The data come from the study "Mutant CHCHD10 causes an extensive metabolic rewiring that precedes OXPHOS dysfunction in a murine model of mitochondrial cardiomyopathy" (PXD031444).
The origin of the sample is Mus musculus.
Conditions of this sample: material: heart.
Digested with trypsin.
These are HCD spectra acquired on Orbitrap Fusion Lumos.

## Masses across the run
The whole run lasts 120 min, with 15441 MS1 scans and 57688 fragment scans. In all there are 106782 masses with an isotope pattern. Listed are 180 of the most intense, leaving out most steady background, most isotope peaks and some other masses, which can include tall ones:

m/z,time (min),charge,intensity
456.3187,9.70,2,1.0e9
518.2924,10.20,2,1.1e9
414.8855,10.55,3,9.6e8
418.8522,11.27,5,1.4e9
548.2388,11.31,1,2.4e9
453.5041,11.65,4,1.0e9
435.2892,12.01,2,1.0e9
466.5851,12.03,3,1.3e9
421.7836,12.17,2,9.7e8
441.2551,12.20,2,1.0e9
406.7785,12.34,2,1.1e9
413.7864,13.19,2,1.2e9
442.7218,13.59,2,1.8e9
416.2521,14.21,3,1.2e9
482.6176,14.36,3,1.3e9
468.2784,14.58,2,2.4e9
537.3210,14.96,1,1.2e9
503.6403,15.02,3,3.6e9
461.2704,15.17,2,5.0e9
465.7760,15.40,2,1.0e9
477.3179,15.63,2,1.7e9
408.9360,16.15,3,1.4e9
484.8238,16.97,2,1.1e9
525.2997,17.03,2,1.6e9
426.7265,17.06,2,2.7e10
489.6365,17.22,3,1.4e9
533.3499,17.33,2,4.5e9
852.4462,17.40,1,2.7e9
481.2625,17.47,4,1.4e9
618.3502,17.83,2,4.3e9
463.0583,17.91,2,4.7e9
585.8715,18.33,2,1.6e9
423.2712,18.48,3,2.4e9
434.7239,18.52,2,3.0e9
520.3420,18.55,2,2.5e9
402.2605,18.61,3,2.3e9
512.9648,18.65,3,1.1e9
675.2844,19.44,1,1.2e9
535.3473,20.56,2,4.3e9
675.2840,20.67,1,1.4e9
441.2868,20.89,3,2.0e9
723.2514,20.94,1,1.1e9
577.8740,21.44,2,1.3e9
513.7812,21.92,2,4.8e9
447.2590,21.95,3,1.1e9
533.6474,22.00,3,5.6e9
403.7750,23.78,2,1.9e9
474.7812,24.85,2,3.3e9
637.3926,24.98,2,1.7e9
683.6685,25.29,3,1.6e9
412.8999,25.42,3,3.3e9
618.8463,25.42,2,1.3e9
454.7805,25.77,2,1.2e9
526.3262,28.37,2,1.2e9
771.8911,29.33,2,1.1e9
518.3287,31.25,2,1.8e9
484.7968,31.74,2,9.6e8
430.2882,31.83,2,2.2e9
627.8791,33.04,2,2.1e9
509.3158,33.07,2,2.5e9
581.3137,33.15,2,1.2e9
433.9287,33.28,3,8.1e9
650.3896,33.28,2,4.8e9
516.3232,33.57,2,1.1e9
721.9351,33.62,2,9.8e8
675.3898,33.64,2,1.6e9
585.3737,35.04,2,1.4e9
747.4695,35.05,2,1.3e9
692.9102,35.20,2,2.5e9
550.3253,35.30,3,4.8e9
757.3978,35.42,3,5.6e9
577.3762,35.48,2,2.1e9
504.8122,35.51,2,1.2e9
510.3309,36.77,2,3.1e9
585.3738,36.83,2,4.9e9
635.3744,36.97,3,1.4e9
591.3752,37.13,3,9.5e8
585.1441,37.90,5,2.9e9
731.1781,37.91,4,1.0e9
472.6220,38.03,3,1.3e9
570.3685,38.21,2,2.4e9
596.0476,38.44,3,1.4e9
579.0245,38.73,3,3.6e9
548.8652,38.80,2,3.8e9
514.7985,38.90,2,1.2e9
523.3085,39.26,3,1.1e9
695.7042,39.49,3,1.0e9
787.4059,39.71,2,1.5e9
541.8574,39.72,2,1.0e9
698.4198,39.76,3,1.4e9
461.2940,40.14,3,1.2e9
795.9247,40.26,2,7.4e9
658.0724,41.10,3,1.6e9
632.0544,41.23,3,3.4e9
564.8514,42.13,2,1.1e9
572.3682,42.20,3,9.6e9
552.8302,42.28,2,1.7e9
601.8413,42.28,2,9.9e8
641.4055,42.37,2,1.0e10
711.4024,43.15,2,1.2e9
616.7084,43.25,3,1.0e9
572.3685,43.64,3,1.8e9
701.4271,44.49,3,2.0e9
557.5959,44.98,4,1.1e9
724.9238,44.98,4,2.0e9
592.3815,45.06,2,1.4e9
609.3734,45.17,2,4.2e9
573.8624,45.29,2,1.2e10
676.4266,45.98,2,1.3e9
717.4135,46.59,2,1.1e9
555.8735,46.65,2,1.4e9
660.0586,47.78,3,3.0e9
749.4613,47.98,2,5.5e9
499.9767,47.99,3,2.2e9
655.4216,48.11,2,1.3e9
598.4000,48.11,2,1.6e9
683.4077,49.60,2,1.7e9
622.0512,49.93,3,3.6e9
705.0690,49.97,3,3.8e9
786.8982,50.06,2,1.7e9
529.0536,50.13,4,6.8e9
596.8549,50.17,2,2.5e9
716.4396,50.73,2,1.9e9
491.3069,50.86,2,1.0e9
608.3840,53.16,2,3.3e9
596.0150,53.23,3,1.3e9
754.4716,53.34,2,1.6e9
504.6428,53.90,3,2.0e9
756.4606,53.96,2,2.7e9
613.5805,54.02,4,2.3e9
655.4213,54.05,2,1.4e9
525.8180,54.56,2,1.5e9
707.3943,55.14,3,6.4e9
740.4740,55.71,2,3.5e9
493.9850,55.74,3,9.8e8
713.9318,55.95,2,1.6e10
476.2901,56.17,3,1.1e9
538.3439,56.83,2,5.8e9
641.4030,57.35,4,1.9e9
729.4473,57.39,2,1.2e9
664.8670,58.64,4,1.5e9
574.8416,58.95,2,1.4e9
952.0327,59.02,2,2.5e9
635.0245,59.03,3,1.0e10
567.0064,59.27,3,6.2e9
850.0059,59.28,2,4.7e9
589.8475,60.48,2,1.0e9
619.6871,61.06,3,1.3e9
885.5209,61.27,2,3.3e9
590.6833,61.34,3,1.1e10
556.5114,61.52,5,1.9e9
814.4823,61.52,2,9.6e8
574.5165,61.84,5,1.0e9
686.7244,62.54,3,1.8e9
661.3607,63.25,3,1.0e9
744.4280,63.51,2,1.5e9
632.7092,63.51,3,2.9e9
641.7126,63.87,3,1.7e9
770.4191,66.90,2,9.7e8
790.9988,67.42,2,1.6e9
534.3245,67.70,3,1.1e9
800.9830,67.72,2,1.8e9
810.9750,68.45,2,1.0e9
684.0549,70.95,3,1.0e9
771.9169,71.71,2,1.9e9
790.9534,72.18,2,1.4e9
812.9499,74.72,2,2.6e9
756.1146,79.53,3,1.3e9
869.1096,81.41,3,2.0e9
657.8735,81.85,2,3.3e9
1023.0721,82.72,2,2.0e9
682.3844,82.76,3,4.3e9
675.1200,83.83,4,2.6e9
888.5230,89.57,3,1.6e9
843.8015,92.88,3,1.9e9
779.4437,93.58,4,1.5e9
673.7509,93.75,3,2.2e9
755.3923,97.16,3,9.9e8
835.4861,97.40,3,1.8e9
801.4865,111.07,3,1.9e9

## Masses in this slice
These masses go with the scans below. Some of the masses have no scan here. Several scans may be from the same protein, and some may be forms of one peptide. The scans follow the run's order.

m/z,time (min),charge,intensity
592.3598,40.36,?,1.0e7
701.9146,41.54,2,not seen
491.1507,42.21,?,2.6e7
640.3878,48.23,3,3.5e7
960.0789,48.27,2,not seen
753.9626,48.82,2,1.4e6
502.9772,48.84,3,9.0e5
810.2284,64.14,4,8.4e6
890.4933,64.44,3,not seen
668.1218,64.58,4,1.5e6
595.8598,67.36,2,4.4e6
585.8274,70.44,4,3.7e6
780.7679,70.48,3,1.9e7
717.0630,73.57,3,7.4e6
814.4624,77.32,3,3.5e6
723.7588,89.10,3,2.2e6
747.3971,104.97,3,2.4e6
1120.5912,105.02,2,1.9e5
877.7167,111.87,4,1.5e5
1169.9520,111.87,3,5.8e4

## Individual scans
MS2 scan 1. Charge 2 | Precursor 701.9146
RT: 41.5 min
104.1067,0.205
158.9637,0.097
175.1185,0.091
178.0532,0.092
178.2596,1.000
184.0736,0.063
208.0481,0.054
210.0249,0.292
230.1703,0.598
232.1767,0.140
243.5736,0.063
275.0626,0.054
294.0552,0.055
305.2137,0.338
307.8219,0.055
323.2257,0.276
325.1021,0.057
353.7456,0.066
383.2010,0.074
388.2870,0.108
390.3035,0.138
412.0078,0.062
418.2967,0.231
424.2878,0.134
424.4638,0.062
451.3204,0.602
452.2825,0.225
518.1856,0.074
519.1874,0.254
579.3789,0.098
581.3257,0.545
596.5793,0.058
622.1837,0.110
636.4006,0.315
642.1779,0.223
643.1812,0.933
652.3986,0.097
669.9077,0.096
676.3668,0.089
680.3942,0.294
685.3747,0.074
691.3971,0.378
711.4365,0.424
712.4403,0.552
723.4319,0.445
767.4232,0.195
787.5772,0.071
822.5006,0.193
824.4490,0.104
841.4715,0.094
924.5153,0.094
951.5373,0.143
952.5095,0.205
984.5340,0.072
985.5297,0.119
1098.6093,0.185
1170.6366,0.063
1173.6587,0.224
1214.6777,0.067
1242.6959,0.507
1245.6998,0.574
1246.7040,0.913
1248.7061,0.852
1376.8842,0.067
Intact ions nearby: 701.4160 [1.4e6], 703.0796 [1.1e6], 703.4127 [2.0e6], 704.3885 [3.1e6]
Peak annotations: 451.3204 y1 +K(+304.21); 579.3789 y2 +Q; 636.4006 y3 +G; 723.4319 y4 +S; 822.5006 y5 +V; 951.5373 y6 +E; 452.2825 b1 +(+304.21)-F; 581.3257 b2 +E; 680.3942 b3 +V; 767.4232 b4 +S; 824.4490 b5 +G; 952.5095 b6 +Q; 424.2878 a1; 652.3986 a3; 924.5153 a6; 305.2137 tag ion
Possible sequences:
1. (+304.21)-FEVSGQK(+304.21), probability 99%
Protein: 1-acyl-sn-glycerol-3-phosphate acyltransferase beta (Agpat2, Q8K3K7)

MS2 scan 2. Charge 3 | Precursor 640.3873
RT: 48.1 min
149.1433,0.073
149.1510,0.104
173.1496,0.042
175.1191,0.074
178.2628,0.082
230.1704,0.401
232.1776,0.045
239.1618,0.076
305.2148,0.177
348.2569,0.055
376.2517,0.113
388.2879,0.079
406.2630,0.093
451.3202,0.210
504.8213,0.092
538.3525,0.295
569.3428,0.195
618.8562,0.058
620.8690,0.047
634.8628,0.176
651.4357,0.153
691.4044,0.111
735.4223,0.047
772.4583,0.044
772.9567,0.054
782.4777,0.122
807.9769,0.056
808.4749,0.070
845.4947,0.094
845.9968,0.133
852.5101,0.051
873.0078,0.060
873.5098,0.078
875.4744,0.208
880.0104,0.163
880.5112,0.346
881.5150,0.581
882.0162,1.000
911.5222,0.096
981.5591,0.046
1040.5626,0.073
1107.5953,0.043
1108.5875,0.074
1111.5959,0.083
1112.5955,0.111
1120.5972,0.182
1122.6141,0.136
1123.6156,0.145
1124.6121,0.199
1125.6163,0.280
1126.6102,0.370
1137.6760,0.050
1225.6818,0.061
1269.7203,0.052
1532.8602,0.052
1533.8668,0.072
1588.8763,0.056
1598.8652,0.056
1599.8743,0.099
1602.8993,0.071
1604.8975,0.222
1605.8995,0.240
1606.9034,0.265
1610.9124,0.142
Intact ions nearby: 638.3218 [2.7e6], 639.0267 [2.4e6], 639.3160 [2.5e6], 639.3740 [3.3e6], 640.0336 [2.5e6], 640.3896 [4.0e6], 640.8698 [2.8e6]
Peak annotations: 451.3202 y1 +K(+304.21); 538.3525 y2 +S; 651.4357 y3 +L; 782.4777 y4 +M; 911.5222 y5 +E; 1040.5626 y6 +E; 1111.5959 y7 +A; 772.4583 y8²⁺ +K(+304.21); 376.2517 b1 +(+304.21)-A; 504.8213 b4²⁺ +K(+304.21)AE; 1137.6760 b5 +E; 569.3428 b5²⁺; 634.8628 b6²⁺ +M; 691.4044 b7²⁺ +L; 348.2569 a1; 305.2148 tag ion; 772.9567 y8²⁺ iso1; 1112.5955 y7 iso1
Possible sequences:
1. (+304.21)-AK(+304.21)AEEMLSK(+304.21), probability 99%
Protein: Growth factor receptor-bound protein 2 (Grb2, Q60631)

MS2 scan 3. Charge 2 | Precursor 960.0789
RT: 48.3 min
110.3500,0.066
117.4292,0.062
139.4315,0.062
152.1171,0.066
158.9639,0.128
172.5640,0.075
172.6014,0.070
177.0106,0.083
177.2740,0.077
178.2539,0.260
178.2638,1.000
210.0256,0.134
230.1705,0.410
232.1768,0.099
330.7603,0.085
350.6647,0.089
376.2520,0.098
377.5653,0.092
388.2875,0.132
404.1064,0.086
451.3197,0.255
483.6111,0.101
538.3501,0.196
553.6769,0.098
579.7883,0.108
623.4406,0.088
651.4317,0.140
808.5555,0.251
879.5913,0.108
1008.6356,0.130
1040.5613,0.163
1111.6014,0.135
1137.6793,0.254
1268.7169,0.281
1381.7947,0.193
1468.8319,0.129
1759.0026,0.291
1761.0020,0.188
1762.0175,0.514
The same neutral mass as scan 2, in a different charge state and at about the same time. Shared peaks include scan 2's b1, b5, y1, y2, y3, y6 and y7.
Peak annotations: 451.3197 y1 +K(+304.21); 538.3501 y2 +S; 651.4317 y3 +L; 1040.5613 y6 +EEM; 1111.6014 y7 +A; 376.2520 b1 +(+304.21)-A; 808.5555 b2 +K(+304.21); 879.5913 b3 +A; 1008.6356 b4 +E; 1137.6793 b5 +E; 1268.7169 b6 +M; 1381.7947 b7 +L; 1468.8319 b8 +S
Possible sequences:
1. (+304.21)-AK(+304.21)AEEMLSK(+304.21), probability 99%
Protein: Growth factor receptor-bound protein 2 (Grb2, Q60631)

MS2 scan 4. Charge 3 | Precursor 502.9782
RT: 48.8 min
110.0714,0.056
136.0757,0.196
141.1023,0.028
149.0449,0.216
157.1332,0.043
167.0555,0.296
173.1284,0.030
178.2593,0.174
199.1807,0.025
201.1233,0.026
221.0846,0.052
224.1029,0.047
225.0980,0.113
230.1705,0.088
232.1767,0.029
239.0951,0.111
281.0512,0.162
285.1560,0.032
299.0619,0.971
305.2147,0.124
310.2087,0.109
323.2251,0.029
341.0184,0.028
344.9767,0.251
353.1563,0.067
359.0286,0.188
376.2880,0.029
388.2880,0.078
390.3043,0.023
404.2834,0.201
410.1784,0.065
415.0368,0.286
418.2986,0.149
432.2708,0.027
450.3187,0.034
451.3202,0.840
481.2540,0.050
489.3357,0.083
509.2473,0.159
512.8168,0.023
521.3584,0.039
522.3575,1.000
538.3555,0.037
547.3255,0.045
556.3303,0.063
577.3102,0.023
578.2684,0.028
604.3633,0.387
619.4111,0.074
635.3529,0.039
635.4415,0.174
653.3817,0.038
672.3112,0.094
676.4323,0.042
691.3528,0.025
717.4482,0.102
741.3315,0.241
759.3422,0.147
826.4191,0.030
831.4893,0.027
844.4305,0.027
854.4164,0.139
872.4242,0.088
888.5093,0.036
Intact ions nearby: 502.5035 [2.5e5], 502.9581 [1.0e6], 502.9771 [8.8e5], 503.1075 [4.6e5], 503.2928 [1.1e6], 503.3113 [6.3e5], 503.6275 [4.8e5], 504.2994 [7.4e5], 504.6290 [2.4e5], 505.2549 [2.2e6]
Peak annotations: 451.3202 y1 +K(+304.21); 522.3575 y2 +A; 619.4111 y3 +P; 310.2087 y3²⁺; 676.4323 y4 +G; 418.2986 b1 +(+304.21)-L; 489.3357 b2 +A; 604.3633 b3 +D; 717.4482 b4 +I; 831.4893 b5 +N; 888.5093 b6 +G; 390.3043 a1; 285.1560 internal ING; 305.2147 tag ion
Possible sequences:
1. (+304.21)-LADINGPAK(+304.21), probability 99%
Protein: cGMP-inhibited 3',5'-cyclic phosphodiesterase 3A (Pde3a, Q9Z0X4) (or a close relative)

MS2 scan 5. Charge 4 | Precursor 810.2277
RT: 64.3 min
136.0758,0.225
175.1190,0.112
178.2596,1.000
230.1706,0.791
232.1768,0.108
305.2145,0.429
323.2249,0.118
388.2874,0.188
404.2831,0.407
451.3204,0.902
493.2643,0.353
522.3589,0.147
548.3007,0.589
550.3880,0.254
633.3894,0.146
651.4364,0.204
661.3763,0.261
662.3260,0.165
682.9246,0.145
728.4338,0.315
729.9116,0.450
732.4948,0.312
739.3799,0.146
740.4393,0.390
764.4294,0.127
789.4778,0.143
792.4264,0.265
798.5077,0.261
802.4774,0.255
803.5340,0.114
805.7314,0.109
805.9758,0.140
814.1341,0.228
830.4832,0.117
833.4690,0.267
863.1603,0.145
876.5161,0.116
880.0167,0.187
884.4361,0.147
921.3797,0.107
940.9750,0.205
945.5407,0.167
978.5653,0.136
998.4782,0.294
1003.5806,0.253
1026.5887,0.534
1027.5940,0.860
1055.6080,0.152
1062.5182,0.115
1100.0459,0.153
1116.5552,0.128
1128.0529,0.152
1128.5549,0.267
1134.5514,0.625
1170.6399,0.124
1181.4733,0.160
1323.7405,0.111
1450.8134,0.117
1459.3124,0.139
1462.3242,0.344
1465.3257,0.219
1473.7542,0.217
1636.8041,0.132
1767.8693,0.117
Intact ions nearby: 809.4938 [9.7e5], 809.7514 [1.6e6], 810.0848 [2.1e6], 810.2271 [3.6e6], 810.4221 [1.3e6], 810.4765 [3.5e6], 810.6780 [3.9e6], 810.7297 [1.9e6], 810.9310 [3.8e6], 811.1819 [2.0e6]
Peak annotations: 451.3204 y1 +K(+304.21); 550.3880 y2 +V; 651.4364 y3 +T; 798.5077 y4 +F; 1055.6080 y6 +QE; 1170.6399 y7 +D; 830.4832 y9²⁺ +GK(+304.21); 880.0167 y10²⁺ +V; 802.4774 y13³⁺ +K(+304.21)VD; 945.5407 y18³⁺; 404.2831 b1 +(+304.21)-V; 833.4690 b6; 633.3894 b7²⁺ +K(+304.21); 682.9246 b8²⁺ +V; 740.4393 b9²⁺ +D; 728.4338 b13³⁺; 814.1341 b15³⁺ +QE; 863.1603 b16³⁺ +F; 805.7314 prec-H2O⁴⁺; 805.9758 prec-NH3⁴⁺; 305.2145 tag ion
Possible sequences:
1. (+304.21)-VSGLGDK(+304.21)VDVGK(+304.21)DQEFTVK(+304.21), probability 99%
Protein: Filamin-A (Flna, Q8BTM8)

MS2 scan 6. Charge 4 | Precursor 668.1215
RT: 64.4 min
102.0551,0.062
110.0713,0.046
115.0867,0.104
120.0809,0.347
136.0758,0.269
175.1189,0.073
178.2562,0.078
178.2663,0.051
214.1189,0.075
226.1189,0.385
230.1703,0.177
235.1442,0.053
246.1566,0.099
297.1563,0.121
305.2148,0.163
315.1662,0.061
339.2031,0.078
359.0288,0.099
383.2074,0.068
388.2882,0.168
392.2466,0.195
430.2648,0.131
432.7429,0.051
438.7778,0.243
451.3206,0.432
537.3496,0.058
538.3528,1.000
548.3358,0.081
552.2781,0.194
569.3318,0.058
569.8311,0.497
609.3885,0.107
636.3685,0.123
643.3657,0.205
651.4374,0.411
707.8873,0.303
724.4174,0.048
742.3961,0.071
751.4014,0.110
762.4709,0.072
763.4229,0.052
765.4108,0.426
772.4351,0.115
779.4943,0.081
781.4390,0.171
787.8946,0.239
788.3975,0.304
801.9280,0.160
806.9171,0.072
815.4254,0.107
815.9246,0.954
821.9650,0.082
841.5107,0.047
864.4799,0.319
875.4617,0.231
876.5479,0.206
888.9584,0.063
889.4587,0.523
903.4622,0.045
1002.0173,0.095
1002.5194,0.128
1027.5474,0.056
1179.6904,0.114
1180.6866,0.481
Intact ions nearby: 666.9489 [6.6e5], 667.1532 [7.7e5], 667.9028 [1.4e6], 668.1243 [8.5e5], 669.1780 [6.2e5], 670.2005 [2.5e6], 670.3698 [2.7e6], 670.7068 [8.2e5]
Peak annotations: 451.3206 y1 +K(+304.21); 538.3528 y2 +S; 609.3885 y3 +A; 724.4174 y4 +D; 781.4390 y5 +G; 772.4351 y9²⁺; 821.9650 y10²⁺ +V; 392.2466 b1 +(+304.21)-S; 636.3685 b3 +PF; 765.4108 b4 +E; 864.4799 b5 +V; 1027.5474 b6 +Y; 763.4229 y5-H2O; 102.0551 imm E; 120.0809 imm F; 136.0758 imm Y; 305.2148 tag ion
Possible sequences:
1. (+304.21)-SPFEVYVDK(+304.21)SQGDASK(+304.21), probability 99%
Protein: Filamin-A (Flna, Q8BTM8)

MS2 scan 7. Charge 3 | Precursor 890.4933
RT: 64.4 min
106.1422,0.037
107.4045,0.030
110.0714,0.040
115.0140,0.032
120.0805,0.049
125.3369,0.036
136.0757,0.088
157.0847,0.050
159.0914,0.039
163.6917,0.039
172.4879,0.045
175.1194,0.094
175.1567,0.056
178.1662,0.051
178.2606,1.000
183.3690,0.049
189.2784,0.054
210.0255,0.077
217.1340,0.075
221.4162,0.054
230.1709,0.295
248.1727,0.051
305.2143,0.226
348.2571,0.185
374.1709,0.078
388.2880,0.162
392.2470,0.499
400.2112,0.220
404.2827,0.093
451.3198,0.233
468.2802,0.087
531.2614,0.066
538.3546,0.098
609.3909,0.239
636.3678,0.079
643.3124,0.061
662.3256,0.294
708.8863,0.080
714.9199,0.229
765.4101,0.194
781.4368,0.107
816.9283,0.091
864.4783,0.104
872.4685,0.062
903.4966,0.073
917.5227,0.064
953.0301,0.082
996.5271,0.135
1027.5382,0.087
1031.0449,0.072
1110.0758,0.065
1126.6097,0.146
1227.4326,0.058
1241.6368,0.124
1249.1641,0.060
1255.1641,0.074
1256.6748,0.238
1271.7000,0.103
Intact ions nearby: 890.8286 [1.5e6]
Same neutral mass as scan 6, in a different charge state and at about the same time. Shared peaks include scan 6's b3, b4, b5, b6, y1, y2, y3 and y5.
Peak annotations: 451.3198 y1 +K(+304.21); 538.3546 y2 +S; 609.3909 y3 +A; 781.4368 y5 +GD; 996.5271 y7 +SQ; 714.9199 y8²⁺ +K(+304.21); 903.4966 y11²⁺ +YVD; 953.0301 y12²⁺ +V; 392.2470 b1 +(+304.21)-S; 636.3678 b3 +PF; 765.4101 b4 +E; 864.4783 b5 +V; 1027.5382 b6 +Y; 1126.6097 b7 +V; 1241.6368 b8 +D; 1031.0449 b13²⁺; 1110.0758 b15²⁺ +AS; 872.4685 b10-NH3²⁺; 374.1709 internal PFE; 120.0805 imm F; 136.0757 imm Y; 305.2143 tag ion
Possible sequences:
1. (+304.21)-SPFEVYVDK(+304.21)SQGDASK(+304.21), probability 99%
Protein: Filamin-A (Flna, Q8BTM8)

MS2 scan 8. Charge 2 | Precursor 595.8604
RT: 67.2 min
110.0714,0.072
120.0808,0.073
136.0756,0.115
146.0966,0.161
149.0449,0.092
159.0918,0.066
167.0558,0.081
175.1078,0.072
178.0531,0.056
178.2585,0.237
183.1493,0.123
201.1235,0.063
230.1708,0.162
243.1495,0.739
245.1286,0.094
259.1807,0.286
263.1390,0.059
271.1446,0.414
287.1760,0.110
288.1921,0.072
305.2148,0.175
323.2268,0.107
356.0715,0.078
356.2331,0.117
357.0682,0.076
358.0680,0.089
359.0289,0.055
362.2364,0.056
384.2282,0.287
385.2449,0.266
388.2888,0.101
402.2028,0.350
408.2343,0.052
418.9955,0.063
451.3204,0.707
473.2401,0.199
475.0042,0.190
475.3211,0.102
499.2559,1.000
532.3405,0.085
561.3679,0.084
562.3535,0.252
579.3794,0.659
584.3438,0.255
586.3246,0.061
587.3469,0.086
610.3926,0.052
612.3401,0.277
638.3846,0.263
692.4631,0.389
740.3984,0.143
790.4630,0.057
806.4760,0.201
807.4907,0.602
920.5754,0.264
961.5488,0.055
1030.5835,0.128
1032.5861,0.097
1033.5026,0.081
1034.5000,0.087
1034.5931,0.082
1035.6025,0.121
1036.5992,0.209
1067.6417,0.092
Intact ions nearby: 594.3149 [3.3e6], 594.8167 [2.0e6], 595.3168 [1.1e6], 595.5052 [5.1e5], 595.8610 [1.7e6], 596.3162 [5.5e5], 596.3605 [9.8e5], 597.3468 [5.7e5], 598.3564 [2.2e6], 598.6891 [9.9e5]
Peak annotations: -
Possible sequences: unidentified

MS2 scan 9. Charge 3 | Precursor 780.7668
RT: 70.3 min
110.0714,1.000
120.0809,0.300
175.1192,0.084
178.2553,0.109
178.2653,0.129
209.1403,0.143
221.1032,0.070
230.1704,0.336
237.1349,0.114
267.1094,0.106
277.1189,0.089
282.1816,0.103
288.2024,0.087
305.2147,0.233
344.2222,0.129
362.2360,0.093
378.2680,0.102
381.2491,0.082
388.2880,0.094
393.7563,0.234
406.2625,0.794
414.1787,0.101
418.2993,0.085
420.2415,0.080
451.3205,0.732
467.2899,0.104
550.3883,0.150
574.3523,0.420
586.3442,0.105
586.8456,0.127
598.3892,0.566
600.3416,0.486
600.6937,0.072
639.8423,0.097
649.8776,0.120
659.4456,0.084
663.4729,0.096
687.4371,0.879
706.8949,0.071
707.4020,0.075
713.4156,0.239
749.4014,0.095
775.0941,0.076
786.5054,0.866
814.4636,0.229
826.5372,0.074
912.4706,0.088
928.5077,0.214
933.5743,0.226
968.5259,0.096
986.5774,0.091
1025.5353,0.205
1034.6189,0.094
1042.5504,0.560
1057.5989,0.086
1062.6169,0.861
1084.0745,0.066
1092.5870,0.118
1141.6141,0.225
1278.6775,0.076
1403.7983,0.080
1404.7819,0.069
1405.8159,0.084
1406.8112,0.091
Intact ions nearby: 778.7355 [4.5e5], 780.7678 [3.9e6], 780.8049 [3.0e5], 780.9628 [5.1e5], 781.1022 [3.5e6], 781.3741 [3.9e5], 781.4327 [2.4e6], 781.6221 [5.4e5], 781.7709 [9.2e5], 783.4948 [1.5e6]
Peak annotations: 451.3205 y1 +K(+304.21); 598.3892 y2 +F; 713.4156 y3 +D; 814.4636 y4 +T; 928.5077 y5 +N; 1042.5504 y6 +N; 1141.6141 y7 +V; 1278.6775 y8 +H; 639.8423 y8²⁺; 406.2625 b1 +(+304.21)-T; 574.3523 b3 +PA; 687.4371 b4 +L; 786.5054 b5 +V; 933.5743 b6 +F; 1062.6169 b7 +E; 600.3416 b8²⁺ +H; 649.8776 b9²⁺ +V; 706.8949 b10²⁺ +N; 378.2680 a1; 659.4456 a4; 1034.6189 a7; 775.0941 prec-NH3³⁺; 209.1403 internal HV-CO; 237.1349 internal HV; 267.1094 internal EH; 277.1189 internal FE; 282.1816 internal PAL; 381.2491 internal PALV; 414.1787 internal FEH; 110.0714 imm H; 120.0809 imm F; 305.2147 tag ion; 707.4020 b10²⁺ iso1
Possible sequences:
1. (+304.21)-TPALVFEHVNNTDFK(+304.21), probability 99%
Protein: Casein kinase II subunit alpha (Csnk2a1, Q60737)

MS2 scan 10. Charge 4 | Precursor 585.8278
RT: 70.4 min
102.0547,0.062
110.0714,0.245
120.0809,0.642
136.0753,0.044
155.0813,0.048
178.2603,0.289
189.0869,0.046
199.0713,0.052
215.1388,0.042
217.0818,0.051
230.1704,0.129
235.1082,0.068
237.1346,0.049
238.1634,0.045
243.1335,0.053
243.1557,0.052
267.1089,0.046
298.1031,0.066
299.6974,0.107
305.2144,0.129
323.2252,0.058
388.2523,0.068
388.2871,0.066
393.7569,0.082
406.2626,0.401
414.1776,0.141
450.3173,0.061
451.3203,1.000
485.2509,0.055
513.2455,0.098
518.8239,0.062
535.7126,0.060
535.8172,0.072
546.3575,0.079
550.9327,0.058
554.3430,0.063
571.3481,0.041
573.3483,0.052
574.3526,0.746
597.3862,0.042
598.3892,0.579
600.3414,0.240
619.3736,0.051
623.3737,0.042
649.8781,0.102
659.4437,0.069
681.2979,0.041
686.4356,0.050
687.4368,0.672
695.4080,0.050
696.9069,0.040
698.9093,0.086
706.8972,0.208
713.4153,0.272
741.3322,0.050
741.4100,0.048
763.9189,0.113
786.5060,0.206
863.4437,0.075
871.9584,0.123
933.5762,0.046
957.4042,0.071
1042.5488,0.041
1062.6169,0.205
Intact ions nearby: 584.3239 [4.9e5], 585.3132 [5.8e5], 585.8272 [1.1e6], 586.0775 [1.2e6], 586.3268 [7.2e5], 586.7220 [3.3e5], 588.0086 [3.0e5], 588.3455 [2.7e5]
Same neutral mass as scan 9, in a different charge state and at about the same time. Recurring here: scan 9's b7, b8²⁺, b9²⁺, b10²⁺, y1, y2, y3 and y6.
Peak annotations: 451.3203 y1 +K(+304.21); 598.3892 y2 +F; 299.6974 y2²⁺; 713.4153 y3 +D; 1042.5488 y6 +NNT; 406.2626 b1 +(+304.21)-T; 574.3526 b3 +PA; 687.4368 b4 +L; 786.5060 b5 +V; 933.5762 b6 +F; 1062.6169 b7 +E; 600.3414 b8²⁺ +H; 649.8781 b9²⁺ +V; 706.8972 b10²⁺ +N; 763.9189 b11²⁺ +N; 871.9584 b13²⁺ +TD; 695.4080 y3-H2O; 863.4437 b13-NH3²⁺; 546.3575 a3; 659.4437 a4; 189.0869 internal TD-CO; 199.0713 internal TD-H2O; 217.0818 internal TD; 237.1346 internal HV; 267.1089 internal EH; 414.1776 internal FEH; 513.2455 internal VFEH; 102.0547 imm E; 110.0714 imm H; 120.0809 imm F; 305.2144 tag ion
Possible sequences:
1. (+304.21)-TPALVFEHVNNTDFK(+304.21), probability 99%
Protein: Casein kinase II subunit alpha (Csnk2a1, Q60737)

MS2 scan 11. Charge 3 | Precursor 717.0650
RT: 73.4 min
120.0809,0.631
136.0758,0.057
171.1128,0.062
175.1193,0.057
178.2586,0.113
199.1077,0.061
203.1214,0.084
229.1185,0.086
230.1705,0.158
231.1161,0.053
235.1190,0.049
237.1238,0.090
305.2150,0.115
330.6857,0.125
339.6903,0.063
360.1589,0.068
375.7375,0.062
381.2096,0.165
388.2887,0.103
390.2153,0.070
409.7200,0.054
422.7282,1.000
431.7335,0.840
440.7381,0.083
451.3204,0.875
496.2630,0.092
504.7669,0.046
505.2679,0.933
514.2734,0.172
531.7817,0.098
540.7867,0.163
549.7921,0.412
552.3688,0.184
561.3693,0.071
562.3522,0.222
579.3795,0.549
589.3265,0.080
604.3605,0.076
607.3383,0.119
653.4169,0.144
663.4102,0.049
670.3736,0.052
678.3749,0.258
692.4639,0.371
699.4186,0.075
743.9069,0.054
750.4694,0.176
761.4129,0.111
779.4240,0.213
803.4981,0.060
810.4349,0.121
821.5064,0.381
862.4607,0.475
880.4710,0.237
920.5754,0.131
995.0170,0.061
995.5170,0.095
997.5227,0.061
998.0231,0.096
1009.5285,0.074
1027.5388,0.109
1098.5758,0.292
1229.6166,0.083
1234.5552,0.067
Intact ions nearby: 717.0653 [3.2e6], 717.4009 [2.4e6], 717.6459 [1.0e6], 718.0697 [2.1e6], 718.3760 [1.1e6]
Peak annotations: 451.3204 y1 +K(+304.21); 579.3795 y2 +Q; 692.4639 y3 +L; 821.5064 y4 +E; 920.5754 y5 +V; 607.3383 b4; 678.3749 b5 +A; 779.4240 b6 +T; 880.4710 b7 +T; 1027.5388 b8 +F; 1098.5758 b9 +A; 1229.6166 b10 +M; 561.3693 y2-H2O; 562.3522 y2-NH3; 803.4981 y4-H2O; 589.3265 b4-H2O; 761.4129 b6-H2O; 862.4607 b7-H2O; 1009.5285 b8-H2O; 203.1214 internal MV-CO; 229.1185 internal VE; 231.1161 internal MV; 360.1589 internal MVE; 120.0809 imm F; 305.2150 tag ion
Possible sequences:
1. (+304.21)-GGSTATTFAMVELQK(+304.21), probability 99%
Protein: Multimerin-2 (Mmrn2, A6H6E2)

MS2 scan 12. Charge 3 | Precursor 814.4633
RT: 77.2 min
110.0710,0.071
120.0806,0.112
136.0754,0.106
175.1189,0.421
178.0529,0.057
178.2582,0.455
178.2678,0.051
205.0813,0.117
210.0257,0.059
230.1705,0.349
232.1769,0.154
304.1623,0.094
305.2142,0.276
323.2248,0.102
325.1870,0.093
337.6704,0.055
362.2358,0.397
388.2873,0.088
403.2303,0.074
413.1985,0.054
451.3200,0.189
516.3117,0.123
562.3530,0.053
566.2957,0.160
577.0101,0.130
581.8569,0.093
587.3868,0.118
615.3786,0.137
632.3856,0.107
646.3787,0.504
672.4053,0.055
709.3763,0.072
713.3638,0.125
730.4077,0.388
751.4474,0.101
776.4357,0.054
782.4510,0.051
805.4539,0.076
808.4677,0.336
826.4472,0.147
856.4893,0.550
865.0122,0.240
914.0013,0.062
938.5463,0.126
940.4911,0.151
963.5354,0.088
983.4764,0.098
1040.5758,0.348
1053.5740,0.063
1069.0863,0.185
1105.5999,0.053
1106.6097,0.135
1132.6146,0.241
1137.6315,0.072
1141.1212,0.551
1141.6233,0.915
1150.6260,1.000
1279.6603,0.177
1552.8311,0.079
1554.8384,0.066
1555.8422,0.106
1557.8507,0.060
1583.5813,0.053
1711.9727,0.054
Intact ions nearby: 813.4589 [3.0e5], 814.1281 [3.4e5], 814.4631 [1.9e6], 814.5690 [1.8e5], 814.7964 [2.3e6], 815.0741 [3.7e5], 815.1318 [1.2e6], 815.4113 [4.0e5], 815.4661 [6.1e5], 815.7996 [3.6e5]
Peak annotations: 175.1189 y1 +R; 304.1623 y2 +E; 403.2303 y3 +V; 566.2957 y4 +Y; 713.3638 y5 +F; 826.4472 y6 +L; 940.4911 y7 +N; 1053.5740 y8 +L; 1150.6260 y9 +P; 1279.6603 y10 +E; 1711.9727 y11 +K(+304.21); 856.4893 y11²⁺; 914.0013 y12²⁺ +D; 963.5354 y13²⁺ +V; 1040.5758 y15²⁺ +PG; 362.2358 b1 +(+304.21)-G; 516.3117 b3 +PG; 615.3786 b4 +V; 730.4077 b5 +D; 581.8569 b6²⁺ +K(+304.21); 646.3787 b7²⁺ +E; 751.4474 b9²⁺ +PL; 808.4677 b10²⁺ +N; 865.0122 b11²⁺ +L; 938.5463 b12²⁺ +F; 1132.6146 y9-H2O; 587.3868 a4; 325.1870 internal PLN; 562.3530 internal K(+304.21)E; 120.0806 imm F; 136.0754 imm Y; 305.2142 tag ion
Possible sequences:
1. (+304.21)-GPGVDK(+304.21)EPLNLFYVER, probability 99%
Protein: Desmocollin-2 (Dsc2, P55292)

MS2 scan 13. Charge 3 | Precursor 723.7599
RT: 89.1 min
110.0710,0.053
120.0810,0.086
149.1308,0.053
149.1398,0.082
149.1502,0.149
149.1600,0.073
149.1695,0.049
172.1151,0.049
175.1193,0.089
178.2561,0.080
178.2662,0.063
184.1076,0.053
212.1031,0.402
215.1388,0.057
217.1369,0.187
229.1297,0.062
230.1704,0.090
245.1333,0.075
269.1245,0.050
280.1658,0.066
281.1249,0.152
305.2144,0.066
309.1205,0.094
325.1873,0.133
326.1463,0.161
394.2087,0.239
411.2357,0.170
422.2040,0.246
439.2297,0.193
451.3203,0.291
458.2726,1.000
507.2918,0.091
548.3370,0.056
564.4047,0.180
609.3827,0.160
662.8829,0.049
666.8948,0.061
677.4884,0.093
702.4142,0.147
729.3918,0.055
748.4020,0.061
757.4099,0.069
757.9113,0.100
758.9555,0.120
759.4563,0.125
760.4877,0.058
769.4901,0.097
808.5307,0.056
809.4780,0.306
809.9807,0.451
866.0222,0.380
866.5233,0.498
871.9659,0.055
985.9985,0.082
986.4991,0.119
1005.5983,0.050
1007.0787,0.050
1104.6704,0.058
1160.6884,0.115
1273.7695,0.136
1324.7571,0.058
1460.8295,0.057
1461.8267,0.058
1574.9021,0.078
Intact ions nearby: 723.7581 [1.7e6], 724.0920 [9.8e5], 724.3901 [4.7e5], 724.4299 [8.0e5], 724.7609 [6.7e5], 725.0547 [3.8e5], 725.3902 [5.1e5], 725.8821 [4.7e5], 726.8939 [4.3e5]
Peak annotations: 175.1193 y1 +R; 458.2726 y4 +PVS; 1005.5983 y6 +K(+304.21)D; 1104.6704 y7 +V; 609.3827 y8²⁺ +I; 666.8948 y9²⁺ +D; 702.4142 y10²⁺ +A; 758.9555 y11²⁺ +L; 809.4780 y12²⁺ +T; 866.0222 y13²⁺ +I; 212.1031 b3 +GGP; 326.1463 b4 +N; 439.2297 b5 +I; 309.1205 b4-NH3; 422.2040 b5-NH3; 184.1076 a3; 411.2357 a5; 215.1388 internal IT; 269.1245 internal GPN; 325.1873 internal PNI; 548.3370 internal K(+304.21)D; 760.4877 internal DIVK(+304.21); 305.2144 tag ion; 759.4563 y11²⁺ iso1; 809.9807 y12²⁺ iso1; 866.5233 y13²⁺ iso1
Possible sequences:
1. GGPNIITLADIVK(+304.21)DPVSR, probability 99%
Protein: Casein kinase II subunit alpha (Csnk2a1, Q60737)

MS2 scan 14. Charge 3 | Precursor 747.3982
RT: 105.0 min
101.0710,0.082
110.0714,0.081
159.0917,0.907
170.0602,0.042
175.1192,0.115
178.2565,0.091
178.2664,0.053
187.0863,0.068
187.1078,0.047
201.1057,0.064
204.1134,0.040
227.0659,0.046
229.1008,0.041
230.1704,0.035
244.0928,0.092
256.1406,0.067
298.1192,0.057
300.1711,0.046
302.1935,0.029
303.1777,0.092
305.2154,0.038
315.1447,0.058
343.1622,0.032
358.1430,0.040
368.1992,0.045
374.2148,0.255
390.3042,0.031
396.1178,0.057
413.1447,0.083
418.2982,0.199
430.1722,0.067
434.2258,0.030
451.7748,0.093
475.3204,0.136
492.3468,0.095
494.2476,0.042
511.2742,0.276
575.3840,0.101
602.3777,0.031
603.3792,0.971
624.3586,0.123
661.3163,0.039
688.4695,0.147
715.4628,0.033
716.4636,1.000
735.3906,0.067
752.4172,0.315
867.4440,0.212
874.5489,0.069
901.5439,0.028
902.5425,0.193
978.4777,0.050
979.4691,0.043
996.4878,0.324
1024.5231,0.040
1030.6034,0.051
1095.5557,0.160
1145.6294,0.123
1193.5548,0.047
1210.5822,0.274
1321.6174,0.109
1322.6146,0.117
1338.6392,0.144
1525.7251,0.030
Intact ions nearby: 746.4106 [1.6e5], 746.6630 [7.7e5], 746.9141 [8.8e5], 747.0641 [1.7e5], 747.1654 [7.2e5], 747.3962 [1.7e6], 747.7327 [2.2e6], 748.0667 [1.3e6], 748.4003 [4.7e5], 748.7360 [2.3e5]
Peak annotations: 175.1192 y1 +R; 303.1777 y2 +Q; 374.2148 y3 +A; 511.2742 y4 +H; 256.1406 y4²⁺; 624.3586 y5 +L; 752.4172 y6 +Q; 867.4440 y7 +D; 434.2258 y7²⁺; 996.4878 y8 +E; 1095.5557 y9 +V; 1210.5822 y10 +D; 1338.6392 y11 +Q; 418.2982 b1 +(+304.21)-L; 475.3204 b2 +G; 603.3792 b3 +Q; 716.4636 b4 +L; 902.5425 b5 +W; 1030.6034 b6 +Q; 1145.6294 b7 +D; 494.2476 y4-NH3; 735.3906 y6-NH3; 368.1992 y6-NH3²⁺; 978.4777 y8-H2O; 979.4691 y8-NH3; 1193.5548 y10-NH3; 1321.6174 y11-NH3; 661.3163 y11-NH3²⁺; 1024.5231 b15-H2O²⁺; 390.3042 a1; 575.3840 a3; 688.4695 a4; 874.5489 a5; 244.0928 internal QD; 300.1711 internal LW; 315.1447 internal WQ; 343.1622 internal QDV; 430.1722 internal WQD; 101.0710 imm Q; 110.0714 imm H; 159.0917 imm W; 305.2154 tag ion; 1322.6146 y11-NH3 iso1
Possible sequences:
1. (+304.21)-LGQLWQDVEDQLHAQR, probability 99%
Protein: Multimerin-2 (Mmrn2, A6H6E2)

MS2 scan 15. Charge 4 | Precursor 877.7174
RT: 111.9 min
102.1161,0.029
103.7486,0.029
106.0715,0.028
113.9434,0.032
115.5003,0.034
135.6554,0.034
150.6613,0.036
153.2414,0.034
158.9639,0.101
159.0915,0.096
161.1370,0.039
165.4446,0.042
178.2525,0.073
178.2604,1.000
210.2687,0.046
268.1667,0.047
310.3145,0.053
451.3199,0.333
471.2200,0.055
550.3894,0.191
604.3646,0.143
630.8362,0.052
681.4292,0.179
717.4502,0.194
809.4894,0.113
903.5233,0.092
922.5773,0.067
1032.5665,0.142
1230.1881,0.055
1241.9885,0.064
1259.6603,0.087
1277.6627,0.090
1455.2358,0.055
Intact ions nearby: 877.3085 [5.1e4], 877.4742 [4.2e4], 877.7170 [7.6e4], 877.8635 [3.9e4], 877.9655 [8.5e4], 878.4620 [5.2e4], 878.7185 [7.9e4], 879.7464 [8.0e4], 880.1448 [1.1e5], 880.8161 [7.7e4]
Peak annotations: 451.3199 y1 +K(+304.21); 550.3894 y2 +V; 681.4292 y3 +M; 809.4894 y4 +Q; 922.5773 y5 +L; 604.3646 b3 +(+304.21)-GLE; 717.4502 b4 +L; 903.5233 b5 +W; 1032.5665 b6 +E; 1277.6627 b9 +TGS; 1259.6603 b9-H2O; 268.1667 internal PVA; 159.0915 imm W
Possible sequences:
1. (+304.21)-GLELWETGSPVAFYAGSSEGATALQMVK(+304.21), probability 90%
Protein: Multimerin-2 (Mmrn2, A6H6E2)

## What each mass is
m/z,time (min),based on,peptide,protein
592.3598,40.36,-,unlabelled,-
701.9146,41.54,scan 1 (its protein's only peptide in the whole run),(+304.21)-FEVSGQK(+304.21),Agpat2 (rests on one peptide)
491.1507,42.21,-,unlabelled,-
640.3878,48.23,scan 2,(+304.21)-AK(+304.21)AEEMLSK(+304.21),Grb2
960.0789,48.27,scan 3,(+304.21)-AK(+304.21)AEEMLSK(+304.21),Grb2
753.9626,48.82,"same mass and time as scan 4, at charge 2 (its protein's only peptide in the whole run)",(+304.21)-LADINGPAK(+304.21),Pde3a (or a close relative) (rests on one peptide)
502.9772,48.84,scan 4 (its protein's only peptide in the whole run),(+304.21)-LADINGPAK(+304.21),Pde3a (or a close relative) (rests on one peptide)
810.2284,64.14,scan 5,(+304.21)-VSGLGDK(+304.21)VDVGK(+304.21)DQEFTVK(+304.21),Flna
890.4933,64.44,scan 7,(+304.21)-SPFEVYVDK(+304.21)SQGDASK(+304.21),Flna
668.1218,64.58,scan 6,(+304.21)-SPFEVYVDK(+304.21)SQGDASK(+304.21),Flna
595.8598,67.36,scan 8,unlabelled,-
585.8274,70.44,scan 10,(+304.21)-TPALVFEHVNNTDFK(+304.21),Csnk2a1
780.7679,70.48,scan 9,(+304.21)-TPALVFEHVNNTDFK(+304.21),Csnk2a1
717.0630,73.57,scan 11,(+304.21)-GGSTATTFAMVELQK(+304.21),Mmrn2
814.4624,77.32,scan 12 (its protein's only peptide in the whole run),(+304.21)-GPGVDK(+304.21)EPLNLFYVER,Dsc2 (rests on one peptide)
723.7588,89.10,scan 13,GGPNIITLADIVK(+304.21)DPVSR,Csnk2a1
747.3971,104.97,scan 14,(+304.21)-LGQLWQDVEDQLHAQR,Mmrn2
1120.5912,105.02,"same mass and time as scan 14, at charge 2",(+304.21)-LGQLWQDVEDQLHAQR,Mmrn2
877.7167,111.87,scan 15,(+304.21)-GLELWETGSPVAFYAGSSEGATALQMVK(+304.21),Mmrn2
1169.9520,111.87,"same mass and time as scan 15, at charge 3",(+304.21)-GLELWETGSPVAFYAGSSEGATALQMVK(+304.21),Mmrn2

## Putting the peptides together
- Scans 5, 6 and 7: 2 peptides of Filamin-A (Flna, Q8BTM8). These scans cover residues 368-383 and 976-994 of its 2647 residues.
- Scans 9, 10 and 13: 2 peptides of Casein kinase II subunit alpha (Csnk2a1, Q60737). These scans cover residues 90-122 of its 391 residues.
- Scans 11, 14 and 15: 3 peptides of Multimerin-2 (Mmrn2, A6H6E2). These scans cover residues 304-319, 810-837 and 898-912 of its 943 residues.